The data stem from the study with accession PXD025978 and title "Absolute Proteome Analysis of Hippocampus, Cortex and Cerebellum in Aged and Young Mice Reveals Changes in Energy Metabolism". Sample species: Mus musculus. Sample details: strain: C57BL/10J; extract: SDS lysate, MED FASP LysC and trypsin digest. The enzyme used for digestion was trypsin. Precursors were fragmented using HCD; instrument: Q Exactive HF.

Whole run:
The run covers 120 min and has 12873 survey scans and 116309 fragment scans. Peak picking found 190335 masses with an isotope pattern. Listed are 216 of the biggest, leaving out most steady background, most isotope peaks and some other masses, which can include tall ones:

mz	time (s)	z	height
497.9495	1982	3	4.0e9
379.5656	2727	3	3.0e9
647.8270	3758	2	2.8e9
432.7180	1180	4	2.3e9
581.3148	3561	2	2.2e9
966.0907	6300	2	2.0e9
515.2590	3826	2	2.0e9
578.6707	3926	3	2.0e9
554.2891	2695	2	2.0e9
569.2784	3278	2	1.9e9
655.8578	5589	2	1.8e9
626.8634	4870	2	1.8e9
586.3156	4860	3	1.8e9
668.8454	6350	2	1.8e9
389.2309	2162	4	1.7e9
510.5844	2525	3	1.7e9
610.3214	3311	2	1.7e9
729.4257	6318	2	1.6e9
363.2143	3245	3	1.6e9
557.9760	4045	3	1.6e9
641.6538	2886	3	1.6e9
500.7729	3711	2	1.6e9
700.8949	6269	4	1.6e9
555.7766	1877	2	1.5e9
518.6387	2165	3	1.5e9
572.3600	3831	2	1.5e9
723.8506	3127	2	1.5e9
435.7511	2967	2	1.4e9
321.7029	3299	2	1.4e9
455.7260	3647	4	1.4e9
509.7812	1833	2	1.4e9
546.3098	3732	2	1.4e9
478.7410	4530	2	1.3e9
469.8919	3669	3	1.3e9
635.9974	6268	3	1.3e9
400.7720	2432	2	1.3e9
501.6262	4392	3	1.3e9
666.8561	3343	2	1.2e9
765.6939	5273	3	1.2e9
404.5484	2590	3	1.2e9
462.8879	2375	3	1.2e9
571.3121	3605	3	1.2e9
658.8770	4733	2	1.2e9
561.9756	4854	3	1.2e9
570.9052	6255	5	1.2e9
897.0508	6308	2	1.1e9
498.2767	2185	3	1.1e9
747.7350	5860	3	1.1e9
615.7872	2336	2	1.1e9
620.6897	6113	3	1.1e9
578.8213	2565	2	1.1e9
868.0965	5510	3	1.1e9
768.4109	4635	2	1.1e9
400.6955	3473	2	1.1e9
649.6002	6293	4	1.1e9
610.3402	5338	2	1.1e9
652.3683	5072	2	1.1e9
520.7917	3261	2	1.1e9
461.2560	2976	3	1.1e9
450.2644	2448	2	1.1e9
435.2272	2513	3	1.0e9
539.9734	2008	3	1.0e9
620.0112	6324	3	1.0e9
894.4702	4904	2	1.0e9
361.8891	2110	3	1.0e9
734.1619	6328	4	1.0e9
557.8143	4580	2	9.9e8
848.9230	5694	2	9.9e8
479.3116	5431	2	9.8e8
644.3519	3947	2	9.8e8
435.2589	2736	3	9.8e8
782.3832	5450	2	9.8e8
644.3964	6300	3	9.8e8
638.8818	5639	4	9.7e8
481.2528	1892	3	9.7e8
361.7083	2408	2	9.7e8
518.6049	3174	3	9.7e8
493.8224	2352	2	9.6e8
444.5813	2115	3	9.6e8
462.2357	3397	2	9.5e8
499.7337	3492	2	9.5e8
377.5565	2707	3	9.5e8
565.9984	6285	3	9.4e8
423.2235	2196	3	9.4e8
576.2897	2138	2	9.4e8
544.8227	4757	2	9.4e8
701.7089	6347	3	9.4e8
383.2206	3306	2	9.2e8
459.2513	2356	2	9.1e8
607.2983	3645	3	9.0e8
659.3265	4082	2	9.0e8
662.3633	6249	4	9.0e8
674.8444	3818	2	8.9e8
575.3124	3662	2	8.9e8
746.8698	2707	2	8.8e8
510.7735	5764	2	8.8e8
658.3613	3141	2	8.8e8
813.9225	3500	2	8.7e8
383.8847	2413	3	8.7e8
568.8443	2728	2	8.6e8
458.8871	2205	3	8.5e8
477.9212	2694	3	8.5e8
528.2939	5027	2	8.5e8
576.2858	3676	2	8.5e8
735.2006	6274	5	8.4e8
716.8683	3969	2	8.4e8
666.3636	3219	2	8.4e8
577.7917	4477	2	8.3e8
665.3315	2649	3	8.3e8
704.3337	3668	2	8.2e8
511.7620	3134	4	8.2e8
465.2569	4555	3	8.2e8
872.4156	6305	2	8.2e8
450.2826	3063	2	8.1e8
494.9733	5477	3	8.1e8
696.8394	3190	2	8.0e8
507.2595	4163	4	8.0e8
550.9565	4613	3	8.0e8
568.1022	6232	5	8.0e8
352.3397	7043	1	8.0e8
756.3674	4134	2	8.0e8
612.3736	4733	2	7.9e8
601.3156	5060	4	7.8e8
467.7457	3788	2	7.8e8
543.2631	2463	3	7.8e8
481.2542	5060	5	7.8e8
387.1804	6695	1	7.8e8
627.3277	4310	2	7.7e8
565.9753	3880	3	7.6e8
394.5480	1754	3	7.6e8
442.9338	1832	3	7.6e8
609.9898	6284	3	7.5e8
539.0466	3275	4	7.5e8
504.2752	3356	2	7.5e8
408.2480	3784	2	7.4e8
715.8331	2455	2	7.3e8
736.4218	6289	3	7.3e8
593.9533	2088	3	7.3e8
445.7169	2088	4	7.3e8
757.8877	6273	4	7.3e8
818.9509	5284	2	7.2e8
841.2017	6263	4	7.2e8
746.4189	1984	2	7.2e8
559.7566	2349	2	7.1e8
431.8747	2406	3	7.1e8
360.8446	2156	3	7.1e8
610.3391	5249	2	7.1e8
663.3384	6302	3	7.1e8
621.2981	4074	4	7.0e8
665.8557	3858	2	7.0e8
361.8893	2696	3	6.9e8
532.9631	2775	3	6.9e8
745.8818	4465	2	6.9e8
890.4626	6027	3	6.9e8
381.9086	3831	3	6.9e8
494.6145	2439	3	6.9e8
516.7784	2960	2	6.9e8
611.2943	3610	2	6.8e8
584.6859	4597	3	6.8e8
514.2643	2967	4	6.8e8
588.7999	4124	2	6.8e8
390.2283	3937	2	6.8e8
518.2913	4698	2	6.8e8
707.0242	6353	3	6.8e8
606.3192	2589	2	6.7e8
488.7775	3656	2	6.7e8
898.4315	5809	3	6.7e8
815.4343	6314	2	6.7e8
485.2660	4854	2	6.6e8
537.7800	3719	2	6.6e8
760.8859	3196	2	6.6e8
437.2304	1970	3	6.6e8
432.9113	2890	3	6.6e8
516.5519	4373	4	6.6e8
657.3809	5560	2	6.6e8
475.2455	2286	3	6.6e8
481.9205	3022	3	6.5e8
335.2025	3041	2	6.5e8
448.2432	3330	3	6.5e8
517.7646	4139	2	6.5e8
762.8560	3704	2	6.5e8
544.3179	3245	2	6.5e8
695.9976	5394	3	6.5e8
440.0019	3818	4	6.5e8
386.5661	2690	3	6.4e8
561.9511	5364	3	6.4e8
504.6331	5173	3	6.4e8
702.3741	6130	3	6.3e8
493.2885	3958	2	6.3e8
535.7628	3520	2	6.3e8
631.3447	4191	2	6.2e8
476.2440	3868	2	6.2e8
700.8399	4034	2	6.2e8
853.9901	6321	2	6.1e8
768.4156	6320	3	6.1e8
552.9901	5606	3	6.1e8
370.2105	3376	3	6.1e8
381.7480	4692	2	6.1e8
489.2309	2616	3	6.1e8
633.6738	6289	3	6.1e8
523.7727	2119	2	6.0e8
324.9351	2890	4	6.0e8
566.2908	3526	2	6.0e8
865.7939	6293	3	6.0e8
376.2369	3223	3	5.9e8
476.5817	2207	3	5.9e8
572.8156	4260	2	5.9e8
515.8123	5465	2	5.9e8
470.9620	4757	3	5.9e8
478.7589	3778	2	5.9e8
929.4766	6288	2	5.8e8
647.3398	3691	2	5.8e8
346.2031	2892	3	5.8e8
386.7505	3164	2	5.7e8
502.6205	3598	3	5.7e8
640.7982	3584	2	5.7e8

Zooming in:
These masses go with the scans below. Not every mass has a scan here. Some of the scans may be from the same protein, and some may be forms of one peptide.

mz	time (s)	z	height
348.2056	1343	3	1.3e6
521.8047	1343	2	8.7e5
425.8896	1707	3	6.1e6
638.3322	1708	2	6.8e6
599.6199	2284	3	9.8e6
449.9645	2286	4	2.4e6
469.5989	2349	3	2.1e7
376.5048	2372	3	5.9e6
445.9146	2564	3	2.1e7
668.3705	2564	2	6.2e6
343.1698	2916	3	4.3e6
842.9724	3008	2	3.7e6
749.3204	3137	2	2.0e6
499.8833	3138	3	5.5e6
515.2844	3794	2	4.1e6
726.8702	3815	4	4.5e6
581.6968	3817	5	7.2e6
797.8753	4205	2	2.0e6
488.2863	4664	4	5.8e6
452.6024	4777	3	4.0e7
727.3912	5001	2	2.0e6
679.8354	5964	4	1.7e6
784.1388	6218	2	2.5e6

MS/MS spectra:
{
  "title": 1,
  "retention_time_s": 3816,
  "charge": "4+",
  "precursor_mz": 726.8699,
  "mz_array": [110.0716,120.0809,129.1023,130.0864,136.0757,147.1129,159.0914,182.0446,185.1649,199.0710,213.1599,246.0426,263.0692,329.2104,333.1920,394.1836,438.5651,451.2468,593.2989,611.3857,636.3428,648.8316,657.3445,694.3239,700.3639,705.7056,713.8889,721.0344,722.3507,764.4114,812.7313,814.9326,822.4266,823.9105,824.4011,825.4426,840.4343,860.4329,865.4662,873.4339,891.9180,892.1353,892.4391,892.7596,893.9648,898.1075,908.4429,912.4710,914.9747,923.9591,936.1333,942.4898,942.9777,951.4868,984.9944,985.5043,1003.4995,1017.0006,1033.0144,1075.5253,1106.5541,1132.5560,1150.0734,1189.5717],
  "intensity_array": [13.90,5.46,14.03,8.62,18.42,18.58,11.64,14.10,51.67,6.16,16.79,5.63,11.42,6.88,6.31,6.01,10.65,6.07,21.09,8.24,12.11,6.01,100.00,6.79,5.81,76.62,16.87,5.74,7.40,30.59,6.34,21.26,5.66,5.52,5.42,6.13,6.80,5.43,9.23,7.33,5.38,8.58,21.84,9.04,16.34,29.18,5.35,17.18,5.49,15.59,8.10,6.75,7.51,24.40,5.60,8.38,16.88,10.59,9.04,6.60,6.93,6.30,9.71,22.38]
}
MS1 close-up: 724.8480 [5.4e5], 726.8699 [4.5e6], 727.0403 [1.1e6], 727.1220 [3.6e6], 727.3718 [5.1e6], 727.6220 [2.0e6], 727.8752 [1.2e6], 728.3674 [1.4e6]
Rank 1: VINAAHSFYN(+0.98)GTTTLPISDEDRTPRK
Confidence: almost certain, 99%
Also possible: nothing close
Source protein: GMP synthase [glutamine-hydrolyzing] (Gmps, Q3THK7)
Peak identities:
y11++: 657.3445
a2: 185.1649
y13++: 764.4114
y24+++: 898.1075
y17++: 951.4868
y14++: 814.9326
y1: 147.1129
imm Y: 136.0757
b9: 1003.4995
y12++: 713.8889
b2: 213.1599
y16++: 893.9648
y1-H2O: 129.1023
imm H: 110.0716
y11+++: 438.5651
y20++: 1150.0734
y15++: 865.4662
y18++: 1033.0144
y1-NH3: 130.0864
y17-NH3++: 942.9777
y19++: 1106.5541
y5++: 329.2104
b8: 840.4343
y17-H2O++: 942.4898
y21+++: 812.7313
y7++: 451.2468
internal NAAH: 394.1836
y11-NH3++: 648.8316
b8-H2O: 822.4266
imm F: 120.0809

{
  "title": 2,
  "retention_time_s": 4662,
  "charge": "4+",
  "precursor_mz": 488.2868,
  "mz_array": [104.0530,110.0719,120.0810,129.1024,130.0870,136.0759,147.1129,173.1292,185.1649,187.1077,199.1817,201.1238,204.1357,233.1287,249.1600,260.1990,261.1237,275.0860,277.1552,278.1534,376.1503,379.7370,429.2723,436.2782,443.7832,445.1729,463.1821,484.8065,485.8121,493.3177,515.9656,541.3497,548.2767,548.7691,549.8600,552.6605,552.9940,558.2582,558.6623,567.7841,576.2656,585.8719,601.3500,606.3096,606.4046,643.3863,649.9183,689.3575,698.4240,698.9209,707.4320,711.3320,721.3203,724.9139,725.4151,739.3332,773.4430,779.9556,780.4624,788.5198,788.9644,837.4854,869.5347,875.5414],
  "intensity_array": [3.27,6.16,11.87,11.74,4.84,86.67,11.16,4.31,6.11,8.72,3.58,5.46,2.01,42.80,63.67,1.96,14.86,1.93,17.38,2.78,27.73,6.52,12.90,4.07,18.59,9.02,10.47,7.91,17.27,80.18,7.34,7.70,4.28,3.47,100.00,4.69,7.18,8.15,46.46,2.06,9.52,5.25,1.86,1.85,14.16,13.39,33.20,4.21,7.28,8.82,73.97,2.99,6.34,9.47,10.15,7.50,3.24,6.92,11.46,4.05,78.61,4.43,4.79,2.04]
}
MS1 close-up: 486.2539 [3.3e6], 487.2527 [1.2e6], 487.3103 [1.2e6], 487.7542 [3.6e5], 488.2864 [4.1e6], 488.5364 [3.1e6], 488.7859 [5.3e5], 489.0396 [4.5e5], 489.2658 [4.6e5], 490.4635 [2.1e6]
Rank 1: IYPYDSLIVTNRIRVK
Confidence: almost certain, 99%
Also possible: nothing close
Source protein: Actin-binding LIM protein 2 (Ablim2, Q8BL65)
Peak identities:
y9++: 549.8600
imm Y: 136.0759
y8++: 493.3177
y13++: 788.9644
y12++: 707.4320
a2: 249.1600
y14+++: 558.6623
internal YP-CO: 233.1287
y11++: 649.9183
internal PYD: 376.1503
y7++: 443.7832
b2: 277.1552
internal YP: 261.1237
y10++: 606.4046
y1-H2O: 129.1024
y13-H2O++ 13C: 780.4624
y1: 147.1129
internal PYDS: 463.1821
internal PYDSL: 576.2656
y12-NH3++: 698.9209
y8-NH3++: 484.8065
y9-NH3++: 541.3497
b6: 739.3332
y12-H2O++: 698.4240
y13-H2O++: 779.9556
b6-H2O: 721.3203
internal SL: 201.1238
y1-NH3: 130.0870
y7-NH3: 869.5347
y14++: 837.4854
internal SL-CO: 173.1292
a6: 711.3320

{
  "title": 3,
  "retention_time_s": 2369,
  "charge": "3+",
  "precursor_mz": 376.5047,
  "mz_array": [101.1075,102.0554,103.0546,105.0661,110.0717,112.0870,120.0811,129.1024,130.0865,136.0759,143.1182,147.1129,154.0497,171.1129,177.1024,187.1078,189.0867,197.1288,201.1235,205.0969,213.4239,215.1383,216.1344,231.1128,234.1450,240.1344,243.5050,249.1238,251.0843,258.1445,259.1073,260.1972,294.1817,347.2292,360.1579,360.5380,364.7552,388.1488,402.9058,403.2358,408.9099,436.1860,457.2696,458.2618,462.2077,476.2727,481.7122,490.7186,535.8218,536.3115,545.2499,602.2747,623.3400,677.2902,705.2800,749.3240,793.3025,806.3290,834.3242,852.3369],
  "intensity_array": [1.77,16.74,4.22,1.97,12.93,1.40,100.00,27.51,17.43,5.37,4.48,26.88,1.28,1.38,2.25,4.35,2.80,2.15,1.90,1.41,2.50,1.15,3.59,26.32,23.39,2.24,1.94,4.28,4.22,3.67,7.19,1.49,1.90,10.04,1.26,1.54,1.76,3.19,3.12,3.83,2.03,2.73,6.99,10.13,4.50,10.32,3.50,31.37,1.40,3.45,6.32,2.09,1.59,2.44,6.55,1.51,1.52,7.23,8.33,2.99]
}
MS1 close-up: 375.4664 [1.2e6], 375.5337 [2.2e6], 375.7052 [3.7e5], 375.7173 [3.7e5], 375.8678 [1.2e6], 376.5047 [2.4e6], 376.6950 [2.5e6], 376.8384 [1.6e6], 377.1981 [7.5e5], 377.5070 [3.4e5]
Rank 1: FGIRCDGCEK
Confidence: almost certain, 99%
Also possible: nothing close
Source protein: Actin-binding LIM protein 2 (Ablim2, Q8BL65)
Peak identities:
imm F: 120.0811
y9++: 490.7186
y1-H2O: 129.1024
y1: 147.1129
y1-NH3: 130.0865
imm E: 102.0554
y8++: 462.2077
internal GI-CO: 143.1182
y2-H2O: 258.1445
y9-H2O++: 481.7122
y4: 436.1860
a2: 177.1024
imm K: 101.1075
y7-NH3: 793.3025
b2: 205.0969
imm R-NH3: 112.0870
internal GI: 171.1129

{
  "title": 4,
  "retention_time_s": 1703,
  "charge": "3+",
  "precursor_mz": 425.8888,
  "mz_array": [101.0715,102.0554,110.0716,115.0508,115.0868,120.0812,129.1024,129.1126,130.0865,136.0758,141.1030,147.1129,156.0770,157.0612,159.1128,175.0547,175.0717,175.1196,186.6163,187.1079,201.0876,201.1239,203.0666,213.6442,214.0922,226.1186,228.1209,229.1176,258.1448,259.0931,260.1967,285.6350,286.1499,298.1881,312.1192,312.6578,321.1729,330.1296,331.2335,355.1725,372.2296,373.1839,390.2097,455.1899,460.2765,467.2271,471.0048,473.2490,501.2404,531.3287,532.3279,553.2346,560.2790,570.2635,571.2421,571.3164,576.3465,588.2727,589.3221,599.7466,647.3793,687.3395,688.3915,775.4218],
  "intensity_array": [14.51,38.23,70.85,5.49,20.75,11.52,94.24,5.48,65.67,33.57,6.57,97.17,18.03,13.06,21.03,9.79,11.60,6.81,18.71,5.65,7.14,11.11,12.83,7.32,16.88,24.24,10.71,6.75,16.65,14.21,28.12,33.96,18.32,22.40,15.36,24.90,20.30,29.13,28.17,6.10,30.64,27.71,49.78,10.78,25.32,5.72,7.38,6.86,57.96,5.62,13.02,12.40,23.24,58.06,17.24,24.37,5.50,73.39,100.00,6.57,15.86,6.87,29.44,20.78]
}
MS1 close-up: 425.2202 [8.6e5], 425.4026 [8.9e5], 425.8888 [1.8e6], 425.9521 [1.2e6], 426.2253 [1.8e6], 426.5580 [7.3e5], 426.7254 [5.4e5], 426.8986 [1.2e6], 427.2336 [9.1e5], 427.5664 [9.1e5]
Rank 1: RESQSVEEALK
Confidence: almost certain, 99%
Also possible: nothing close
Source protein: GMP synthase [glutamine-hydrolyzing] (Gmps, Q3THK7)
Peak identities:
y5: 589.3221
y1: 147.1129
y1-H2O: 129.1024
b5: 588.2727
y1-NH3: 130.0865
b5-H2O: 570.2635
b4: 501.2404
imm E: 102.0554
b5-H2O++: 285.6350
y6: 688.3915
internal EEA: 330.1296
y3: 331.2335
y2: 260.1967
b3: 373.1839
y4: 460.2765
y10++: 560.2790
internal SV-CO: 159.1128
y7: 775.4218
b2: 286.1499
b5-NH3: 571.2421
internal EEA-H2O: 312.1192
imm Q: 101.0715
internal EE: 259.0931
internal VE-CO: 201.1239
internal EA: 201.0876
b6: 687.3395
a4: 473.2490
internal VE: 229.1176
b3-H2O: 355.1725
internal SV: 187.1079
a1: 129.1126

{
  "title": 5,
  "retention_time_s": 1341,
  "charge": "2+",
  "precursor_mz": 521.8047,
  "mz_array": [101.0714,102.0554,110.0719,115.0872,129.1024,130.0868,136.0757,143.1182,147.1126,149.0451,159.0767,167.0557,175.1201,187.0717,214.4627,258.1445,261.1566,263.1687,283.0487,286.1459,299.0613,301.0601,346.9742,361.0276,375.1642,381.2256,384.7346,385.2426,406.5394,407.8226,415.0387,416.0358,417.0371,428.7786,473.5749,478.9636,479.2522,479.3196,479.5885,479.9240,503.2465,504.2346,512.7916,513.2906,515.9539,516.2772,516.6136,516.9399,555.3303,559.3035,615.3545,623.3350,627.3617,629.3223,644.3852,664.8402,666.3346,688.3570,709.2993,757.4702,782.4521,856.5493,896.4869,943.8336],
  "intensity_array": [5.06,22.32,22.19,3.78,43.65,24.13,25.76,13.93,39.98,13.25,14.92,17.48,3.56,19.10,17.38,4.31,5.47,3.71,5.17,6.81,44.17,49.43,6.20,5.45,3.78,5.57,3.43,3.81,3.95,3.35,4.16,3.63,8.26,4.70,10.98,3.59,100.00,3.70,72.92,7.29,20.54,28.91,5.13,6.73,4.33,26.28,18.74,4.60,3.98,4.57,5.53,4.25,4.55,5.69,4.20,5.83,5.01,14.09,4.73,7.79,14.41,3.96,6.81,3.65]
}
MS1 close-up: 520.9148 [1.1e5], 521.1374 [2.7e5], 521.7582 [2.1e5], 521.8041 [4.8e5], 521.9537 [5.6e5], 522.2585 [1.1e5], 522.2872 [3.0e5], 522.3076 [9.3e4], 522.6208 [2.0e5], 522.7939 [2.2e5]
Rank 1: GEVLRVQNK
Confidence: almost certain, 99%
Also possible: nothing close
Source protein: Actin-binding LIM protein 2 (Ablim2, Q8BL65)
Peak identities:
y1-H2O: 129.1024
y1: 147.1126
y1-NH3: 130.0868
imm E: 102.0554
b2: 187.0717
a2: 159.0767
b7: 782.4521
y6: 757.4702
b8: 896.4869
parent-NH3++: 513.2906
y2: 261.1566
parent-H2O++: 512.7916
imm Q: 101.0714
y7++: 428.7786
y5-NH3: 627.3617
a3: 258.1445
y5: 644.3852
b5: 555.3303
y7: 856.5493

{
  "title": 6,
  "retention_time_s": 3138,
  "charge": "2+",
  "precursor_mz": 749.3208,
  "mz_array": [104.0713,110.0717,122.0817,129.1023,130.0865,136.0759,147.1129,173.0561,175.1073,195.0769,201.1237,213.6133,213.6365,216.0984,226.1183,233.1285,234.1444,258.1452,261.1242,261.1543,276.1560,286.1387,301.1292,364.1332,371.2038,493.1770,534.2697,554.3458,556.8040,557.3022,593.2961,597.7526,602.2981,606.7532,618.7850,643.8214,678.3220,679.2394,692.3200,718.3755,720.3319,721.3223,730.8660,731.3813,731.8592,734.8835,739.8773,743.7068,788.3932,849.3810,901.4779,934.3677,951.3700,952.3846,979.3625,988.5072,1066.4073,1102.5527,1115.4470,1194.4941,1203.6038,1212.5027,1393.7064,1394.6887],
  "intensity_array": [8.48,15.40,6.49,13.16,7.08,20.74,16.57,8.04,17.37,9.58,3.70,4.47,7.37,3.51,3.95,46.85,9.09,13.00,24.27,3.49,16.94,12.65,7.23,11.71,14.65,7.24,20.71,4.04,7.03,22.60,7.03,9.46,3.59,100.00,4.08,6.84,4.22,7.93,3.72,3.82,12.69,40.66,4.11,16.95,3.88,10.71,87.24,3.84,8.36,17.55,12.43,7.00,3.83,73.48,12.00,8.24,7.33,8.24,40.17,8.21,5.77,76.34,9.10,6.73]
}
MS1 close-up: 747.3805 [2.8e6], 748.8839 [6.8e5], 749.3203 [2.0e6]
Rank 1: DGLPYCEADYHSK
Confidence: almost certain, 99%
Also possible: nothing close
Source protein: Actin-binding LIM protein 2 (Ablim2, Q8BL65)
Peak identities:
y10++: 606.7532
y10: 1212.5027
y8: 952.3846
internal PY-CO: 233.1285
y9: 1115.4470
internal PY: 261.1242
imm Y: 136.0759
y4: 534.2697
y7: 849.3810
y1: 147.1129
imm H: 110.0717
y3: 371.2038
y1-H2O: 129.1023
a3: 258.1452
y6: 720.3319
b3: 286.1387
internal PYC: 364.1332
y10-H2O++: 597.7526
y2: 234.1444
y10-H2O: 1194.4941
b2: 173.0561
internal PYCEAD: 679.2394
internal PYCE: 493.1770
internal YH: 301.1292
y1-NH3: 130.0865
y8-H2O: 934.3677

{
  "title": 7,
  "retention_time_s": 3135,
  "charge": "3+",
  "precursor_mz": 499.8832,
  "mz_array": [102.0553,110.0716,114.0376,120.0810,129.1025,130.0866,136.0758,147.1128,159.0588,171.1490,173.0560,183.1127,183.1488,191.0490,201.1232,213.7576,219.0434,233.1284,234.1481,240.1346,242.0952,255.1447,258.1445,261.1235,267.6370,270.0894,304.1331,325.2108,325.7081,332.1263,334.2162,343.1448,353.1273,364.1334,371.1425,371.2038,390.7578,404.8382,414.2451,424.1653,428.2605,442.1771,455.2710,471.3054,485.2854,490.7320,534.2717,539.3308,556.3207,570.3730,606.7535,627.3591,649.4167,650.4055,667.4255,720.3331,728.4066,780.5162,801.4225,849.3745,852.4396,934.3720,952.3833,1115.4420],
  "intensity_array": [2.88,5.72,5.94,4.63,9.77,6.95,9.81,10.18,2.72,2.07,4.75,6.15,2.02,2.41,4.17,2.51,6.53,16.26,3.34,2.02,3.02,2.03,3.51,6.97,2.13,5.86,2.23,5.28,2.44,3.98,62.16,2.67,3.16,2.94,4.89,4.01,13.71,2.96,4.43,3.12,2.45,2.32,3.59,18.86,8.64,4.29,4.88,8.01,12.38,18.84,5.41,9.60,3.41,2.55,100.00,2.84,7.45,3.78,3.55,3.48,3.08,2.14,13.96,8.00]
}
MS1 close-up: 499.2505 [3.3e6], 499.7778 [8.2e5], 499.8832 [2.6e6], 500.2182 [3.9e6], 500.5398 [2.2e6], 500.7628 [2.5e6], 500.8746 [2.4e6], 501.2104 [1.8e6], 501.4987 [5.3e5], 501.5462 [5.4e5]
Same neutral mass as scan 6, at another charge and at about the same time. Recurring here: scan 6's y2, y3, y4, y6, y7, y8, y9 and y10++.
Rank 1: DGLPYCEADYHSK
Confidence: almost certain, 99%
Also possible: nothing close
Source protein: Actin-binding LIM protein 2 (Ablim2, Q8BL65)
Peak identities:
y8: 952.3833
y1: 147.1128
imm Y: 136.0758
y1-H2O: 129.1025
y9: 1115.4420
y1-NH3: 130.0866
imm H: 110.0716
y10++: 606.7535
y4: 534.2717
b2: 173.0560
y3: 371.2038
a3: 258.1445
y7: 849.3745
y2: 234.1481
y10+++: 404.8382
imm E: 102.0553
y6: 720.3331
y8-H2O: 934.3720
y4++: 267.6370

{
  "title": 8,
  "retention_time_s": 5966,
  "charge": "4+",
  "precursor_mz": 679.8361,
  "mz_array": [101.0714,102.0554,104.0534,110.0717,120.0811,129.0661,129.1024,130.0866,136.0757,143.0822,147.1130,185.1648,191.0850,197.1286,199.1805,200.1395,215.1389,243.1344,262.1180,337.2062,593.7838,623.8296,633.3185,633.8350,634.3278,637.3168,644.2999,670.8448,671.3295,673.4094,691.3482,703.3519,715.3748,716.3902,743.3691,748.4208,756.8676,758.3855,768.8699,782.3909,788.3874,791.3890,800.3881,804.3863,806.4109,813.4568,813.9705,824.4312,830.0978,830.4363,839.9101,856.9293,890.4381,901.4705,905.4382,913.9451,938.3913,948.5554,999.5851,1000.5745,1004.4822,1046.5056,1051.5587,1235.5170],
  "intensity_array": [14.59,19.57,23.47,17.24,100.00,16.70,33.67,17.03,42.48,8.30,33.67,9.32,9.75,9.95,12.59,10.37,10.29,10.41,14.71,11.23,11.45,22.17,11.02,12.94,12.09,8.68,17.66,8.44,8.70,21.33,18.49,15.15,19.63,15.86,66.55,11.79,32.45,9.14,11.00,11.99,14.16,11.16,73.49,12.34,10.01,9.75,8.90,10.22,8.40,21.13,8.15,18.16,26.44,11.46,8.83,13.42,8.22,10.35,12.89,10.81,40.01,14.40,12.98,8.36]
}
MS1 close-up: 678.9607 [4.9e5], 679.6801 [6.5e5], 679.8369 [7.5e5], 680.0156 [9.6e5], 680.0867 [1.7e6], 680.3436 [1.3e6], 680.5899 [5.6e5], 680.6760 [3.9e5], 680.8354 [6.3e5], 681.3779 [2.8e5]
Rank 1: SVREDGVFNISMDNTCSLFRGLQK
Confidence: highly likely, 90%
Also possible: nothing close
Source protein: GMP synthase [glutamine-hydrolyzing] (Gmps, Q3THK7)
Peak identities:
imm F: 120.0811
y14++: 800.3881
b7: 743.3691
b9: 1004.4822
y1-H2O: 129.1024
y1: 147.1130
y13++: 756.8676
b8: 890.4381
imm M: 104.0534
a7: 715.3748
imm E: 102.0554
y12++: 691.3482
y15++: 856.9293
b6: 644.2999
y1-NH3: 130.0866
internal FN: 262.1180
imm Q: 101.0714
y16++: 913.9451
y11++: 633.8350
y8: 948.5554
y16-NH3++: 905.4382

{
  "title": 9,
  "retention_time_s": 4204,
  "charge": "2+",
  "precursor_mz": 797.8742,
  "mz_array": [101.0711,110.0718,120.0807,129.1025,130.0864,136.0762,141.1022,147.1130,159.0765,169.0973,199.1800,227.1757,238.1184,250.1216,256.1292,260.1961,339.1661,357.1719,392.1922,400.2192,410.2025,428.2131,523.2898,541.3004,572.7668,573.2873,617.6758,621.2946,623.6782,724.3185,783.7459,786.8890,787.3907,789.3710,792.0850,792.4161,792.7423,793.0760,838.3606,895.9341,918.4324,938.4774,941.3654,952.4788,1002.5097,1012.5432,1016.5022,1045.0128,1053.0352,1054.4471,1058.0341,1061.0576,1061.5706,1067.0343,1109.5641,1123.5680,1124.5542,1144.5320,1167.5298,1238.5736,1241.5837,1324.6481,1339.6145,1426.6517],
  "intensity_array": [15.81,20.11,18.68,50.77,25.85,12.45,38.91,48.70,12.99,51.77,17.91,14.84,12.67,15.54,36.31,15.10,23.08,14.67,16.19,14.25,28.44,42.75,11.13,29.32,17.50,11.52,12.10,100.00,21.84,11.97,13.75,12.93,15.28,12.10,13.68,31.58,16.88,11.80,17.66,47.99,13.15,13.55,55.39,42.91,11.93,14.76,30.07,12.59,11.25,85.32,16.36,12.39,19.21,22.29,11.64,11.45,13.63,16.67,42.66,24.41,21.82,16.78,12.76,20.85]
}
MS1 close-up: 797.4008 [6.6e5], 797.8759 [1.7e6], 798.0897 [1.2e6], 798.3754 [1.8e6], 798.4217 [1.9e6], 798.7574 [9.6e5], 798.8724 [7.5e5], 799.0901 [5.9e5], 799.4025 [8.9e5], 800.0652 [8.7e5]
Rank 1: PASTAILCNTCGNVCK
Confidence: almost certain, 99%
Also possible: nothing close
Source protein: Actin-binding LIM protein 2 (Ablim2, Q8BL65)
Peak identities:
y10: 1054.4471
y9: 941.3654
b2: 169.0973
y1-H2O: 129.1025
y1: 147.1130
b5: 428.2131
y11: 1167.5298
a2: 141.1022
b3: 256.1292
b6: 541.3004
b5-H2O: 410.2025
y1-NH3: 130.0864
y12: 1238.5736
b4-H2O: 339.1661
y14: 1426.6517
internal IL-CO: 199.1800
y8: 838.3606
y2: 250.1216
internal IL: 227.1757
b4: 357.1719
a5: 400.2192
internal AS: 159.0765
y13: 1339.6145
b3-H2O: 238.1184
parent-NH3++: 789.3710
y7: 724.3185
b6-H2O: 523.2898

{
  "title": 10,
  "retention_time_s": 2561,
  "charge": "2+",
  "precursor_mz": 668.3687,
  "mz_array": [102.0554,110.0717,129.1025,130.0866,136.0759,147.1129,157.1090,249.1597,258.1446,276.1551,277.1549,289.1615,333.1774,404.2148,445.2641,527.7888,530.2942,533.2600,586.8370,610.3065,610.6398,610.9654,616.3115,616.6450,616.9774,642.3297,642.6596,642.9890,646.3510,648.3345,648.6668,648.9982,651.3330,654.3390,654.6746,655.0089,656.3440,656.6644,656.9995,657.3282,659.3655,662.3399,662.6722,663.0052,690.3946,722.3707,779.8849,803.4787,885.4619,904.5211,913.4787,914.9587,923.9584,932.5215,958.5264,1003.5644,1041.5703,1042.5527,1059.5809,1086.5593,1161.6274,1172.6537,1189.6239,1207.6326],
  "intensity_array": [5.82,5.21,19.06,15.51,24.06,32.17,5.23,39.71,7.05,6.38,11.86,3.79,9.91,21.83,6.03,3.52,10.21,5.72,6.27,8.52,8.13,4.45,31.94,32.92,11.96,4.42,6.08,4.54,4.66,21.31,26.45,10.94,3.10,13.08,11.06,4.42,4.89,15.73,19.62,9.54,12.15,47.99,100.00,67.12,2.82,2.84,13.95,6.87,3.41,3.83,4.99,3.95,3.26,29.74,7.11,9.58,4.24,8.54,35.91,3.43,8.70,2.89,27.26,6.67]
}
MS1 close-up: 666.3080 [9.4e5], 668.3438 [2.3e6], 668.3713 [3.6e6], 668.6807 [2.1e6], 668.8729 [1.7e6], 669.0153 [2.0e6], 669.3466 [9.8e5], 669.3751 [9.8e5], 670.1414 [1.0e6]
Rank 1: YITGRVLEAGEK
Confidence: almost certain, 99%
Also possible: nothing close
Source protein: Actin-binding LIM protein 2 (Ablim2, Q8BL65)
Peak identities:
a2: 249.1597
y10: 1059.5809
y1: 147.1129
b8: 932.5215
b11: 1189.6239
imm Y: 136.0759
y4: 404.2148
y1-H2O: 129.1025
y1-NH3: 130.0866
parent-H2O++: 659.3655
b2: 277.1549
y10++: 530.2942
y3: 333.1774
b9: 1003.5644
a11: 1161.6274
y9: 958.5264
y2-H2O: 258.1446
b7: 803.4787
y2: 276.1551
y11++: 586.8370
imm E: 102.0554
y5: 533.2600
y10-H2O: 1041.5703
a8: 904.5211
b6: 690.3946

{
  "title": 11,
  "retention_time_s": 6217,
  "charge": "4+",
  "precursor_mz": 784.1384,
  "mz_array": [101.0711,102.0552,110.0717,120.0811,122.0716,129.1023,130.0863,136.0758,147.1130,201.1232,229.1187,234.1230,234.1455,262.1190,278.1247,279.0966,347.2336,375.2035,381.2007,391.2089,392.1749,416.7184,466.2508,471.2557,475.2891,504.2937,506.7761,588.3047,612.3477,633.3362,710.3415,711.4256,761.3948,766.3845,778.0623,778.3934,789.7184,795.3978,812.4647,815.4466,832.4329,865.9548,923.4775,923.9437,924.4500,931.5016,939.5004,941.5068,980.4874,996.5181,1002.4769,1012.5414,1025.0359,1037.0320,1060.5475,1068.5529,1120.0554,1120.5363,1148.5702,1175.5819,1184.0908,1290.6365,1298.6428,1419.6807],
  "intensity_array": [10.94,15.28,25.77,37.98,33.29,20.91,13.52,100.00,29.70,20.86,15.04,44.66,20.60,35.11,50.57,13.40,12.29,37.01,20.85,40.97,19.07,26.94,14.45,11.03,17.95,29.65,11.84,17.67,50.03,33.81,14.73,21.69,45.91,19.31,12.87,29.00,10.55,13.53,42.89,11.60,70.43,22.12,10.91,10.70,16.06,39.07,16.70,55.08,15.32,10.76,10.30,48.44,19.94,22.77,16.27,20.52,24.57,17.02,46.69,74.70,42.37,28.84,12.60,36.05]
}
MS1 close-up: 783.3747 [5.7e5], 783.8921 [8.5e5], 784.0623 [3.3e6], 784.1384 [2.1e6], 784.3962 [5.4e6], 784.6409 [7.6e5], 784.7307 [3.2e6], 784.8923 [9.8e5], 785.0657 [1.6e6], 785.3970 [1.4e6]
Rank 1: NFLYDIAGCSGNFTVQNRELECIREIK isolated at M+1
Confidence: highly likely, 90%
Also possible: nothing close
Source protein: GMP synthase [glutamine-hydrolyzing] (Gmps, Q3THK7)
Peak identities:
imm Y: 136.0758
y21-NH3++: 1175.5819
y20++: 1148.5702
a2: 234.1230
y21++: 1184.0908
imm F: 120.0811
b3: 375.2035
b2: 262.1190
y1: 147.1130
y19++: 1120.0554
y14++: 865.9548
y1-H2O: 129.1023
y18++: 1068.5529
y17++: 1025.0359
b6: 766.3845
y15++: 939.5004
imm E: 102.0552
y1-NH3: 130.0863
y13++: 815.4466
imm Q: 101.0711
y16++: 996.5181
y21+++: 789.7184

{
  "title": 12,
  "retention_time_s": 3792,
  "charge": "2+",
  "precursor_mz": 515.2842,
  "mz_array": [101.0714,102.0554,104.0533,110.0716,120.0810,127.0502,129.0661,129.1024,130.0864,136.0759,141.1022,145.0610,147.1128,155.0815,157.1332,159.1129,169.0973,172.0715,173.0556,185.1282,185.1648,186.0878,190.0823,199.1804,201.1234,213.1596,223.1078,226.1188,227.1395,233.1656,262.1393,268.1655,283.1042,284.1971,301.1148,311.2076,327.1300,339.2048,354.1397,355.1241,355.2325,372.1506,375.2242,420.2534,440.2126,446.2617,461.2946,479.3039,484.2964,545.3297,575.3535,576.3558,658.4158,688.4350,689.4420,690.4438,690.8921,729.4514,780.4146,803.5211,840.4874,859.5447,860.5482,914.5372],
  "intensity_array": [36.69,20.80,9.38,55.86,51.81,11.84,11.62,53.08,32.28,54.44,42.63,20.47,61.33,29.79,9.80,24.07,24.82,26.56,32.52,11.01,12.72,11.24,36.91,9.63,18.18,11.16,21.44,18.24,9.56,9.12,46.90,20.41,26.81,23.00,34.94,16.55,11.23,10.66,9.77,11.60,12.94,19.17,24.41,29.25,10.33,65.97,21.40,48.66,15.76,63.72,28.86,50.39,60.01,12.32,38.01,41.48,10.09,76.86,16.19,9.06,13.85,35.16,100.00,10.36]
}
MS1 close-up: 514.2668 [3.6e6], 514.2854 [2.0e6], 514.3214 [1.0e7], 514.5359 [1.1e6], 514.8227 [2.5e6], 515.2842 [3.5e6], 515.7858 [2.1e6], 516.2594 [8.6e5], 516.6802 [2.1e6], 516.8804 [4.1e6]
Rank 1: N(+0.98)GQALVALDK
Confidence: almost certain, 98%
Also possible: nothing close
Source protein: Actin-binding LIM protein 2 (Ablim2, Q8BL65)
Peak identities:
y7: 729.4514
y4: 446.2617
y5: 545.3297
y1: 147.1128
y6: 658.4158
y1-H2O: 129.1024
y2: 262.1393
imm Q: 101.0714
b3: 301.1148
b2: 173.0556
y1-NH3: 130.0864
y8-H2O++: 420.2534
b3-H2O: 283.1042
y3: 375.2242
internal ALV: 284.1971
a2: 145.0610
b4: 372.1506
y8-NH3: 840.4874
internal ALVA: 355.2325
b4-NH3: 355.1241
y9: 914.5372
b4-H2O: 354.1397

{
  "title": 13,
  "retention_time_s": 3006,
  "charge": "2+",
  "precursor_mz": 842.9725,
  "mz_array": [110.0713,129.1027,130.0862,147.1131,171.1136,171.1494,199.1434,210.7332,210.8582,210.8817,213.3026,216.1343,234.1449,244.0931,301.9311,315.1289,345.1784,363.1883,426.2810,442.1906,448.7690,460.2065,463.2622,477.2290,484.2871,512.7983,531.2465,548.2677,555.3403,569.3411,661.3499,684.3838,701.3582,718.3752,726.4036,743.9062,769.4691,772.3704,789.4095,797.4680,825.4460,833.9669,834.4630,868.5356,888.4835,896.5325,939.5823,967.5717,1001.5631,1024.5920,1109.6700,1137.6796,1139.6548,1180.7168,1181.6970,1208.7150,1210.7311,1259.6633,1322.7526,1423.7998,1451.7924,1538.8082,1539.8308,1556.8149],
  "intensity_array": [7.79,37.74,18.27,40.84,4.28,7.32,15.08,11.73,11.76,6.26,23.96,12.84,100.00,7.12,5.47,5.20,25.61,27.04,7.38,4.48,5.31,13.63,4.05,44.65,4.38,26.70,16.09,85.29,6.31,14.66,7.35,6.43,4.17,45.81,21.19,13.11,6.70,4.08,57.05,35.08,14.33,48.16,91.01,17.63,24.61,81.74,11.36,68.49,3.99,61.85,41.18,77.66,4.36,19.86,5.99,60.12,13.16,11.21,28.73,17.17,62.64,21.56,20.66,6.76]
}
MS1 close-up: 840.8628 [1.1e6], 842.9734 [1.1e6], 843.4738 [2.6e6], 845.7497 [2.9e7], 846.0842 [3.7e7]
Rank 1: VVARSGNIVAGIANESK
Confidence: almost certain, 99%
Also possible: nothing close
Source protein: GMP synthase [glutamine-hydrolyzing] (Gmps, Q3THK7)
Peak identities:
y2: 234.1449
parent-NH3++: 834.4630
y5: 548.2677
b9: 896.5325
b12: 1137.6796
b10: 967.5717
b15: 1451.7924
b11: 1024.5920
b13: 1208.7150
y8: 789.4095
parent-H2O++: 833.9669
y7: 718.3752
y4: 477.2290
y1: 147.1131
y1-H2O: 129.1027
b8: 797.4680
b14: 1322.7526
y3: 363.1883
b11++: 512.7983
y3-H2O: 345.1784
y9: 888.4835
b16: 1538.8082
b15++: 726.4036
a13: 1180.7168
y1-NH3: 130.0862
a9: 868.5356
a15: 1423.7998
y5-NH3: 531.2465
b2: 199.1434
b12++: 569.3411
y4-NH3: 460.2065
y15++: 743.9062
y2-H2O: 216.1343
y13: 1259.6633
b4: 426.2810
y6: 661.3499
a2: 171.1494
internal NE: 244.0931
a8: 769.4691
b7: 684.3838
b9++: 448.7690
internal ANE: 315.1289
b10++: 484.2871
internal VA: 171.1136
y7-NH3: 701.3582
y10: 1001.5631

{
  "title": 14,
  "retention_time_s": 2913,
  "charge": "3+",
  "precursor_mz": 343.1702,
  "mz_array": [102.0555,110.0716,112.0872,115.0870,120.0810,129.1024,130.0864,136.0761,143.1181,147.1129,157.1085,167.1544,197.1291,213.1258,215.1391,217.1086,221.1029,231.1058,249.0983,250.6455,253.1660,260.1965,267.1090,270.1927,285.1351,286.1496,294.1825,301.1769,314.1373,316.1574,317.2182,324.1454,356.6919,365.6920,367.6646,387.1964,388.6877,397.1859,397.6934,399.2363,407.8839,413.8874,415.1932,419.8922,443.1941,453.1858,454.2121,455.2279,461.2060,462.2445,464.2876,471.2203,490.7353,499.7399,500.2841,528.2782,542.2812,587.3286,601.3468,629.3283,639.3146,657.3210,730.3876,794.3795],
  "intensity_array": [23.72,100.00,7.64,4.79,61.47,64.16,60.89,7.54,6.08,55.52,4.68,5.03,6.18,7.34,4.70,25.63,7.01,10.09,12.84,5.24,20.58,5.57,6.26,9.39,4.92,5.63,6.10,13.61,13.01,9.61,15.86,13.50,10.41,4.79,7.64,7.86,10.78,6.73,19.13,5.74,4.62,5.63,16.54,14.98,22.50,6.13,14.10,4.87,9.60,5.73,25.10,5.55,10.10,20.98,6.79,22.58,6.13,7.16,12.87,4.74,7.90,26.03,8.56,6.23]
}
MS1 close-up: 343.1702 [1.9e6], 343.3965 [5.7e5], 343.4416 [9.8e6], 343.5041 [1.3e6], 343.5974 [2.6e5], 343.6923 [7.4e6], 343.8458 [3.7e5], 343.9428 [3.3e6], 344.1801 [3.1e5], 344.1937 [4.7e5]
Rank 1: HWHLGCFK
Confidence: almost certain, 99%
Also possible: nothing close
Source protein: Actin-binding LIM protein 2 (Ablim2, Q8BL65)
Peak identities:
imm H: 110.0716
y1-H2O: 129.1024
imm F: 120.0810
y1-NH3: 130.0864
y1: 147.1129
b3-H2O: 443.1941
y4: 454.2121
b2: 324.1454
b3++: 231.1058
b5++: 316.1574
b3: 461.2060
b6++: 367.6646
y3: 397.1859
y2: 294.1825
Looks chimeric with: IREEIEHFGIK/4 at m/z 343.44, with y2 260.1965, b2 270.1927, y3 317.2182, b3 399.2363, y4 464.2876, b4 528.2782, y5 601.3468, y6 730.3876

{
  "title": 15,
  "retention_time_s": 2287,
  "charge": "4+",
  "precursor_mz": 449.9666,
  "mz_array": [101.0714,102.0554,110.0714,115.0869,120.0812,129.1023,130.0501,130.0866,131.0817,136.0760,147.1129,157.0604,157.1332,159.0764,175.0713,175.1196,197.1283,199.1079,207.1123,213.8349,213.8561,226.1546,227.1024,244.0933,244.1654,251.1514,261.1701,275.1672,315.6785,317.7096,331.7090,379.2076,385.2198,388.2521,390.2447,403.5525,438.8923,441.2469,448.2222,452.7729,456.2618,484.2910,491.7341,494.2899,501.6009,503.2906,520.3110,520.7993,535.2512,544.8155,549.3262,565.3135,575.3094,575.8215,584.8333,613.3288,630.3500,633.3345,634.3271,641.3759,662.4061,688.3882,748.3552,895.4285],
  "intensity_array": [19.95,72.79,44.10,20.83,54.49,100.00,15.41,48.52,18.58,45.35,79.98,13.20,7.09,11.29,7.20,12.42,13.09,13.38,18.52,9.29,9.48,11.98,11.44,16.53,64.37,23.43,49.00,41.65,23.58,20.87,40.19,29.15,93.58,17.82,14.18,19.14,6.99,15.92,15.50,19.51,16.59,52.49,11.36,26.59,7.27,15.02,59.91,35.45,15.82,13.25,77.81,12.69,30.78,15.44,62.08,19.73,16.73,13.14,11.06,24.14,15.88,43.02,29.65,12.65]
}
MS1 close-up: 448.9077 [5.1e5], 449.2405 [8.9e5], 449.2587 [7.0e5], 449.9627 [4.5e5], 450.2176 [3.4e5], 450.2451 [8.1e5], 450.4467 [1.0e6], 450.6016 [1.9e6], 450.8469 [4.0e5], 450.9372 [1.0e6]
Rank 1: RLDVEDSSFDQDSRK
Confidence: almost certain, 99%
Also possible: nothing close
Source protein: Actin-binding LIM protein 2 (Ablim2, Q8BL65)
Peak identities:
y1-H2O: 129.1023
b3: 385.2198
y1: 147.1129
imm E: 102.0554
imm F: 120.0812
b4: 484.2910
y1-NH3: 130.0866
y6: 748.3552
imm Q: 101.0714
b5: 613.3288
y9++: 535.2512
y7++: 448.2222
y3: 390.2447
y5: 633.3345
y7: 895.4285
y8++: 491.7341

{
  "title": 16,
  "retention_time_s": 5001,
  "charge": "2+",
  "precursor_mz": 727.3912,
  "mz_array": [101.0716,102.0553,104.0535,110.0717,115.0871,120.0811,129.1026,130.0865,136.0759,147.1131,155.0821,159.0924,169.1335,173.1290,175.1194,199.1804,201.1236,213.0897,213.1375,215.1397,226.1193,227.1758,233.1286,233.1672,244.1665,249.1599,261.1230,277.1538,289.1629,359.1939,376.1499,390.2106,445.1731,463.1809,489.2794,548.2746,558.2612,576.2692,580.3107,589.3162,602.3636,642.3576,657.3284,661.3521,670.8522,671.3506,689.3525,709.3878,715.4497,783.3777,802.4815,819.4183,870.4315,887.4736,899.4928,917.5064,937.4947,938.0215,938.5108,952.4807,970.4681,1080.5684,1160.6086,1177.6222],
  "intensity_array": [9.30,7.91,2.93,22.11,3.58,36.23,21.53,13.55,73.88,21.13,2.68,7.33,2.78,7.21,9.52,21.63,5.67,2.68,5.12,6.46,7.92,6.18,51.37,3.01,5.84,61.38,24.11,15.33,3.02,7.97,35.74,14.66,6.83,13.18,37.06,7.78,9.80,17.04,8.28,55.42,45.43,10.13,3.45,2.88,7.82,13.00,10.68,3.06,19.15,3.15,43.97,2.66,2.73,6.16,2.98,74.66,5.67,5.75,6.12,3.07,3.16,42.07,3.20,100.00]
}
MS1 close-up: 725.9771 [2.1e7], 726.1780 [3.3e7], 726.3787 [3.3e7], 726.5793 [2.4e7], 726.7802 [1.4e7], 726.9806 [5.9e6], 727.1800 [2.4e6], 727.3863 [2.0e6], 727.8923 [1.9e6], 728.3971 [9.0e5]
Rank 1: IYPYDSLIVTNR
Confidence: almost certain, 99%
Also possible: nothing close
Source protein: Actin-binding LIM protein 2 (Ablim2, Q8BL65)
Peak identities:
y10: 1177.6222
y8: 917.5064
imm Y: 136.0759
a2: 249.1599
y10++: 589.3162
internal YP-CO: 233.1286
y5: 602.3636
y7: 802.4815
y9: 1080.5684
y4: 489.2794
internal PYD: 376.1499
internal YP: 261.1230
internal LI-CO: 199.1804
y6: 715.4497
internal PYDSL: 576.2692
b2: 277.1538
y3: 390.2106
internal PYDS: 463.1809
internal PYDSLI: 689.3525
y1: 175.1194
y10-H2O++: 580.3107
y11++: 670.8522
internal SL-CO: 173.1290
internal LI: 227.1758
internal SL: 201.1236
y2: 289.1629
y8-H2O: 899.4928

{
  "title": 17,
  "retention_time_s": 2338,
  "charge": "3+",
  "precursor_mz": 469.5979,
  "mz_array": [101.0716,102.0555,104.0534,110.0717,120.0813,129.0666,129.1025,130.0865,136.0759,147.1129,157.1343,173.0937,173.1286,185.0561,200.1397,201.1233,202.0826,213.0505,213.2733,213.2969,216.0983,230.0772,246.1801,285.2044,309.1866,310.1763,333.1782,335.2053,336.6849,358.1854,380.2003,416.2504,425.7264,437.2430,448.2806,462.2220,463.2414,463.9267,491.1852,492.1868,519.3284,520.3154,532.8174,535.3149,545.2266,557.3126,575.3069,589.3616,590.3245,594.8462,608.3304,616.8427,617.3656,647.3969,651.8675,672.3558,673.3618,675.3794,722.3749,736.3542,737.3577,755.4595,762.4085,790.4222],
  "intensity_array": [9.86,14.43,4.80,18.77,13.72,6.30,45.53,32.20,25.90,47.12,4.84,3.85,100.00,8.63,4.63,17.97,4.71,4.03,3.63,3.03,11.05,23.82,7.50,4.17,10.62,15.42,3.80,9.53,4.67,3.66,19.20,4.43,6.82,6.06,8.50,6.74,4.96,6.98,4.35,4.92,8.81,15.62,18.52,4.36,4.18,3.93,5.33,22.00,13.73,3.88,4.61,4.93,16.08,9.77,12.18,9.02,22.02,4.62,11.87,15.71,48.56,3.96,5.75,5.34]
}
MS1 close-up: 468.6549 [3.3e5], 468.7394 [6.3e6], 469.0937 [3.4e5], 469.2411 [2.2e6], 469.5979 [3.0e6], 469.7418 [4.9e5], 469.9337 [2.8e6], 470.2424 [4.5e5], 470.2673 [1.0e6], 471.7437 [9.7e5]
Rank 1: DNIYRKPPIYK
Confidence: almost certain, 99%
Also possible: nothing close
Source protein: Actin-binding LIM protein 2 (Ablim2, Q8BL65)
Peak identities:
y1: 147.1129
y1-H2O: 129.1025
y1-NH3: 130.0865
imm Y: 136.0759
b2: 230.0772
y9++: 589.3616
y8++: 532.8174
y5: 617.3656
y4: 520.3154
y2: 310.1763
y5++: 309.1866
parent-NH3+++: 463.9267
b6: 790.4222
a2: 202.0826
b2-NH3: 213.0505

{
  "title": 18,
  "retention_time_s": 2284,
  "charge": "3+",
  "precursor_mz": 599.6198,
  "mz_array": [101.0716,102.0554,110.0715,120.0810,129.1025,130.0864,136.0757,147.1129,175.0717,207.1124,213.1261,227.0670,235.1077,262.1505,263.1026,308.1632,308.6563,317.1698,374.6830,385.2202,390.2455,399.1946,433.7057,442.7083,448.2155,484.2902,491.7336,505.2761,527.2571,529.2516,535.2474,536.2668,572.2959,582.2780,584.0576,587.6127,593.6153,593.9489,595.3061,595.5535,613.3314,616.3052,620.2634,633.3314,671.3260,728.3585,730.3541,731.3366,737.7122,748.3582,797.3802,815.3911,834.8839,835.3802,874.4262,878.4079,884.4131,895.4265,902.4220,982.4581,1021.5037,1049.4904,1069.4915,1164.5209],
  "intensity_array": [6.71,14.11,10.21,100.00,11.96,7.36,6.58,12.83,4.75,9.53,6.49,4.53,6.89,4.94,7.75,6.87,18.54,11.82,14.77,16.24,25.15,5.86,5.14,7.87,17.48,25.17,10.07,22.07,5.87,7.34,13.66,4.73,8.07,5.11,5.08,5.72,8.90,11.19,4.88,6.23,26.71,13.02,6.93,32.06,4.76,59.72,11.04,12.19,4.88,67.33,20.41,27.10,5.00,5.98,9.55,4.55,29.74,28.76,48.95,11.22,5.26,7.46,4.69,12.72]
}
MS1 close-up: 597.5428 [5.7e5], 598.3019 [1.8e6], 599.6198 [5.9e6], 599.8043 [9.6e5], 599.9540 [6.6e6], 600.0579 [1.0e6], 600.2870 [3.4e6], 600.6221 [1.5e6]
The same neutral mass as scan 15, in a different charge state and at about the same time. Recurring here: that scan's y1, y3, y5, y6, y7, y7++, y8++ and y9++.
Rank 1: RLDVEDSSFDQDSRK
Confidence: almost certain, 99%
Also possible: nothing close
Source protein: Actin-binding LIM protein 2 (Ablim2, Q8BL65)
Peak identities:
imm F: 120.0810
y6: 748.3582
b6: 728.3585
b8: 902.4220
y5: 633.3314
b8-H2O: 884.4131
y7: 895.4265
b7: 815.3911
b5: 613.3314
b4: 484.2902
y3: 390.2455
y4: 505.2761
b7-H2O: 797.3802
y5-NH3++: 308.6563
y7++: 448.2155
b3: 385.2202
y6++: 374.6830
imm E: 102.0554
y9++: 535.2474
y5-NH3: 616.3052
y1: 147.1129
b10: 1164.5209
y6-NH3: 731.3366
y1-H2O: 129.1025
y5++: 317.1698
y8: 982.4581
parent-NH3+++: 593.9489
y6-H2O: 730.3541
y8++: 491.7336
a8: 874.4262
internal SF-CO: 207.1124
parent-H2O+++: 593.6153
b8-H2O++: 442.7083
internal FD: 263.1026
b9: 1049.4904
y1-NH3: 130.0864
internal SF: 235.1077
y5-H2O++: 308.1632
imm Q: 101.0716
b7-H2O++: 399.1946
internal SS: 175.0717
y9: 1069.4915
y7-NH3: 878.4079

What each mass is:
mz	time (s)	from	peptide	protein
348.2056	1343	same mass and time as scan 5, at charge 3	GEVLRVQNK	Ablim2
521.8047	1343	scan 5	GEVLRVQNK	Ablim2
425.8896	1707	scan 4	RESQSVEEALK	Gmps
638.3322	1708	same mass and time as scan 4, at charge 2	RESQSVEEALK	Gmps
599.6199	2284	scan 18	RLDVEDSSFDQDSRK	Ablim2
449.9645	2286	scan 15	RLDVEDSSFDQDSRK	Ablim2
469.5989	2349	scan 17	DNIYRKPPIYK	Ablim2
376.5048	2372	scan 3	FGIRCDGCEK	Ablim2
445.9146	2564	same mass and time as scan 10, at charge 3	YITGRVLEAGEK	Ablim2
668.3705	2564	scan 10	YITGRVLEAGEK	Ablim2
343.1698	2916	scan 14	HWHLGCFK	Ablim2
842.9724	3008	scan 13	VVARSGNIVAGIANESK	Gmps
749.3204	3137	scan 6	DGLPYCEADYHSK	Ablim2
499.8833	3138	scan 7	DGLPYCEADYHSK	Ablim2
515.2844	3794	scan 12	N(+0.98)GQALVALDK	Ablim2
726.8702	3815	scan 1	VINAAHSFYN(+0.98)GTTTLPISDEDRTPRK	Gmps
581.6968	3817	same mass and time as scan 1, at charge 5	VINAAHSFYN(+0.98)GTTTLPISDEDRTPRK	Gmps
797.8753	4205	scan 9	PASTAILCNTCGNVCK	Ablim2
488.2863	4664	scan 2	IYPYDSLIVTNRIRVK	Ablim2
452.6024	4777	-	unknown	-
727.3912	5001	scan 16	IYPYDSLIVTNR	Ablim2
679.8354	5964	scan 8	SVREDGVFNISMDNTCSLFRGLQK	Gmps
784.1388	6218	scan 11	NFLYDIAGCSGNFTVQNRELECIREIK isolated at M+1	Gmps

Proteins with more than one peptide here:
- Scans 1, 4, 8, 11 and 13: 5 peptides of GMP synthase [glutamine-hydrolyzing] (Gmps, Q3THK7). These scans cover residues 122-145, 166-182, 205-231, 278-288 and 296-321 of its 693 residues.
- Scans 2, 3, 5, 6, 7, 9, 10, 12, 14, 15, 16, 17 and 18: 11 peptides of Actin-binding LIM protein 2 (Ablim2, Q8BL65). These scans cover residues 17-41, 162-179, 195-229, 430-440, 446-460 and 549-564 of its 612 residues.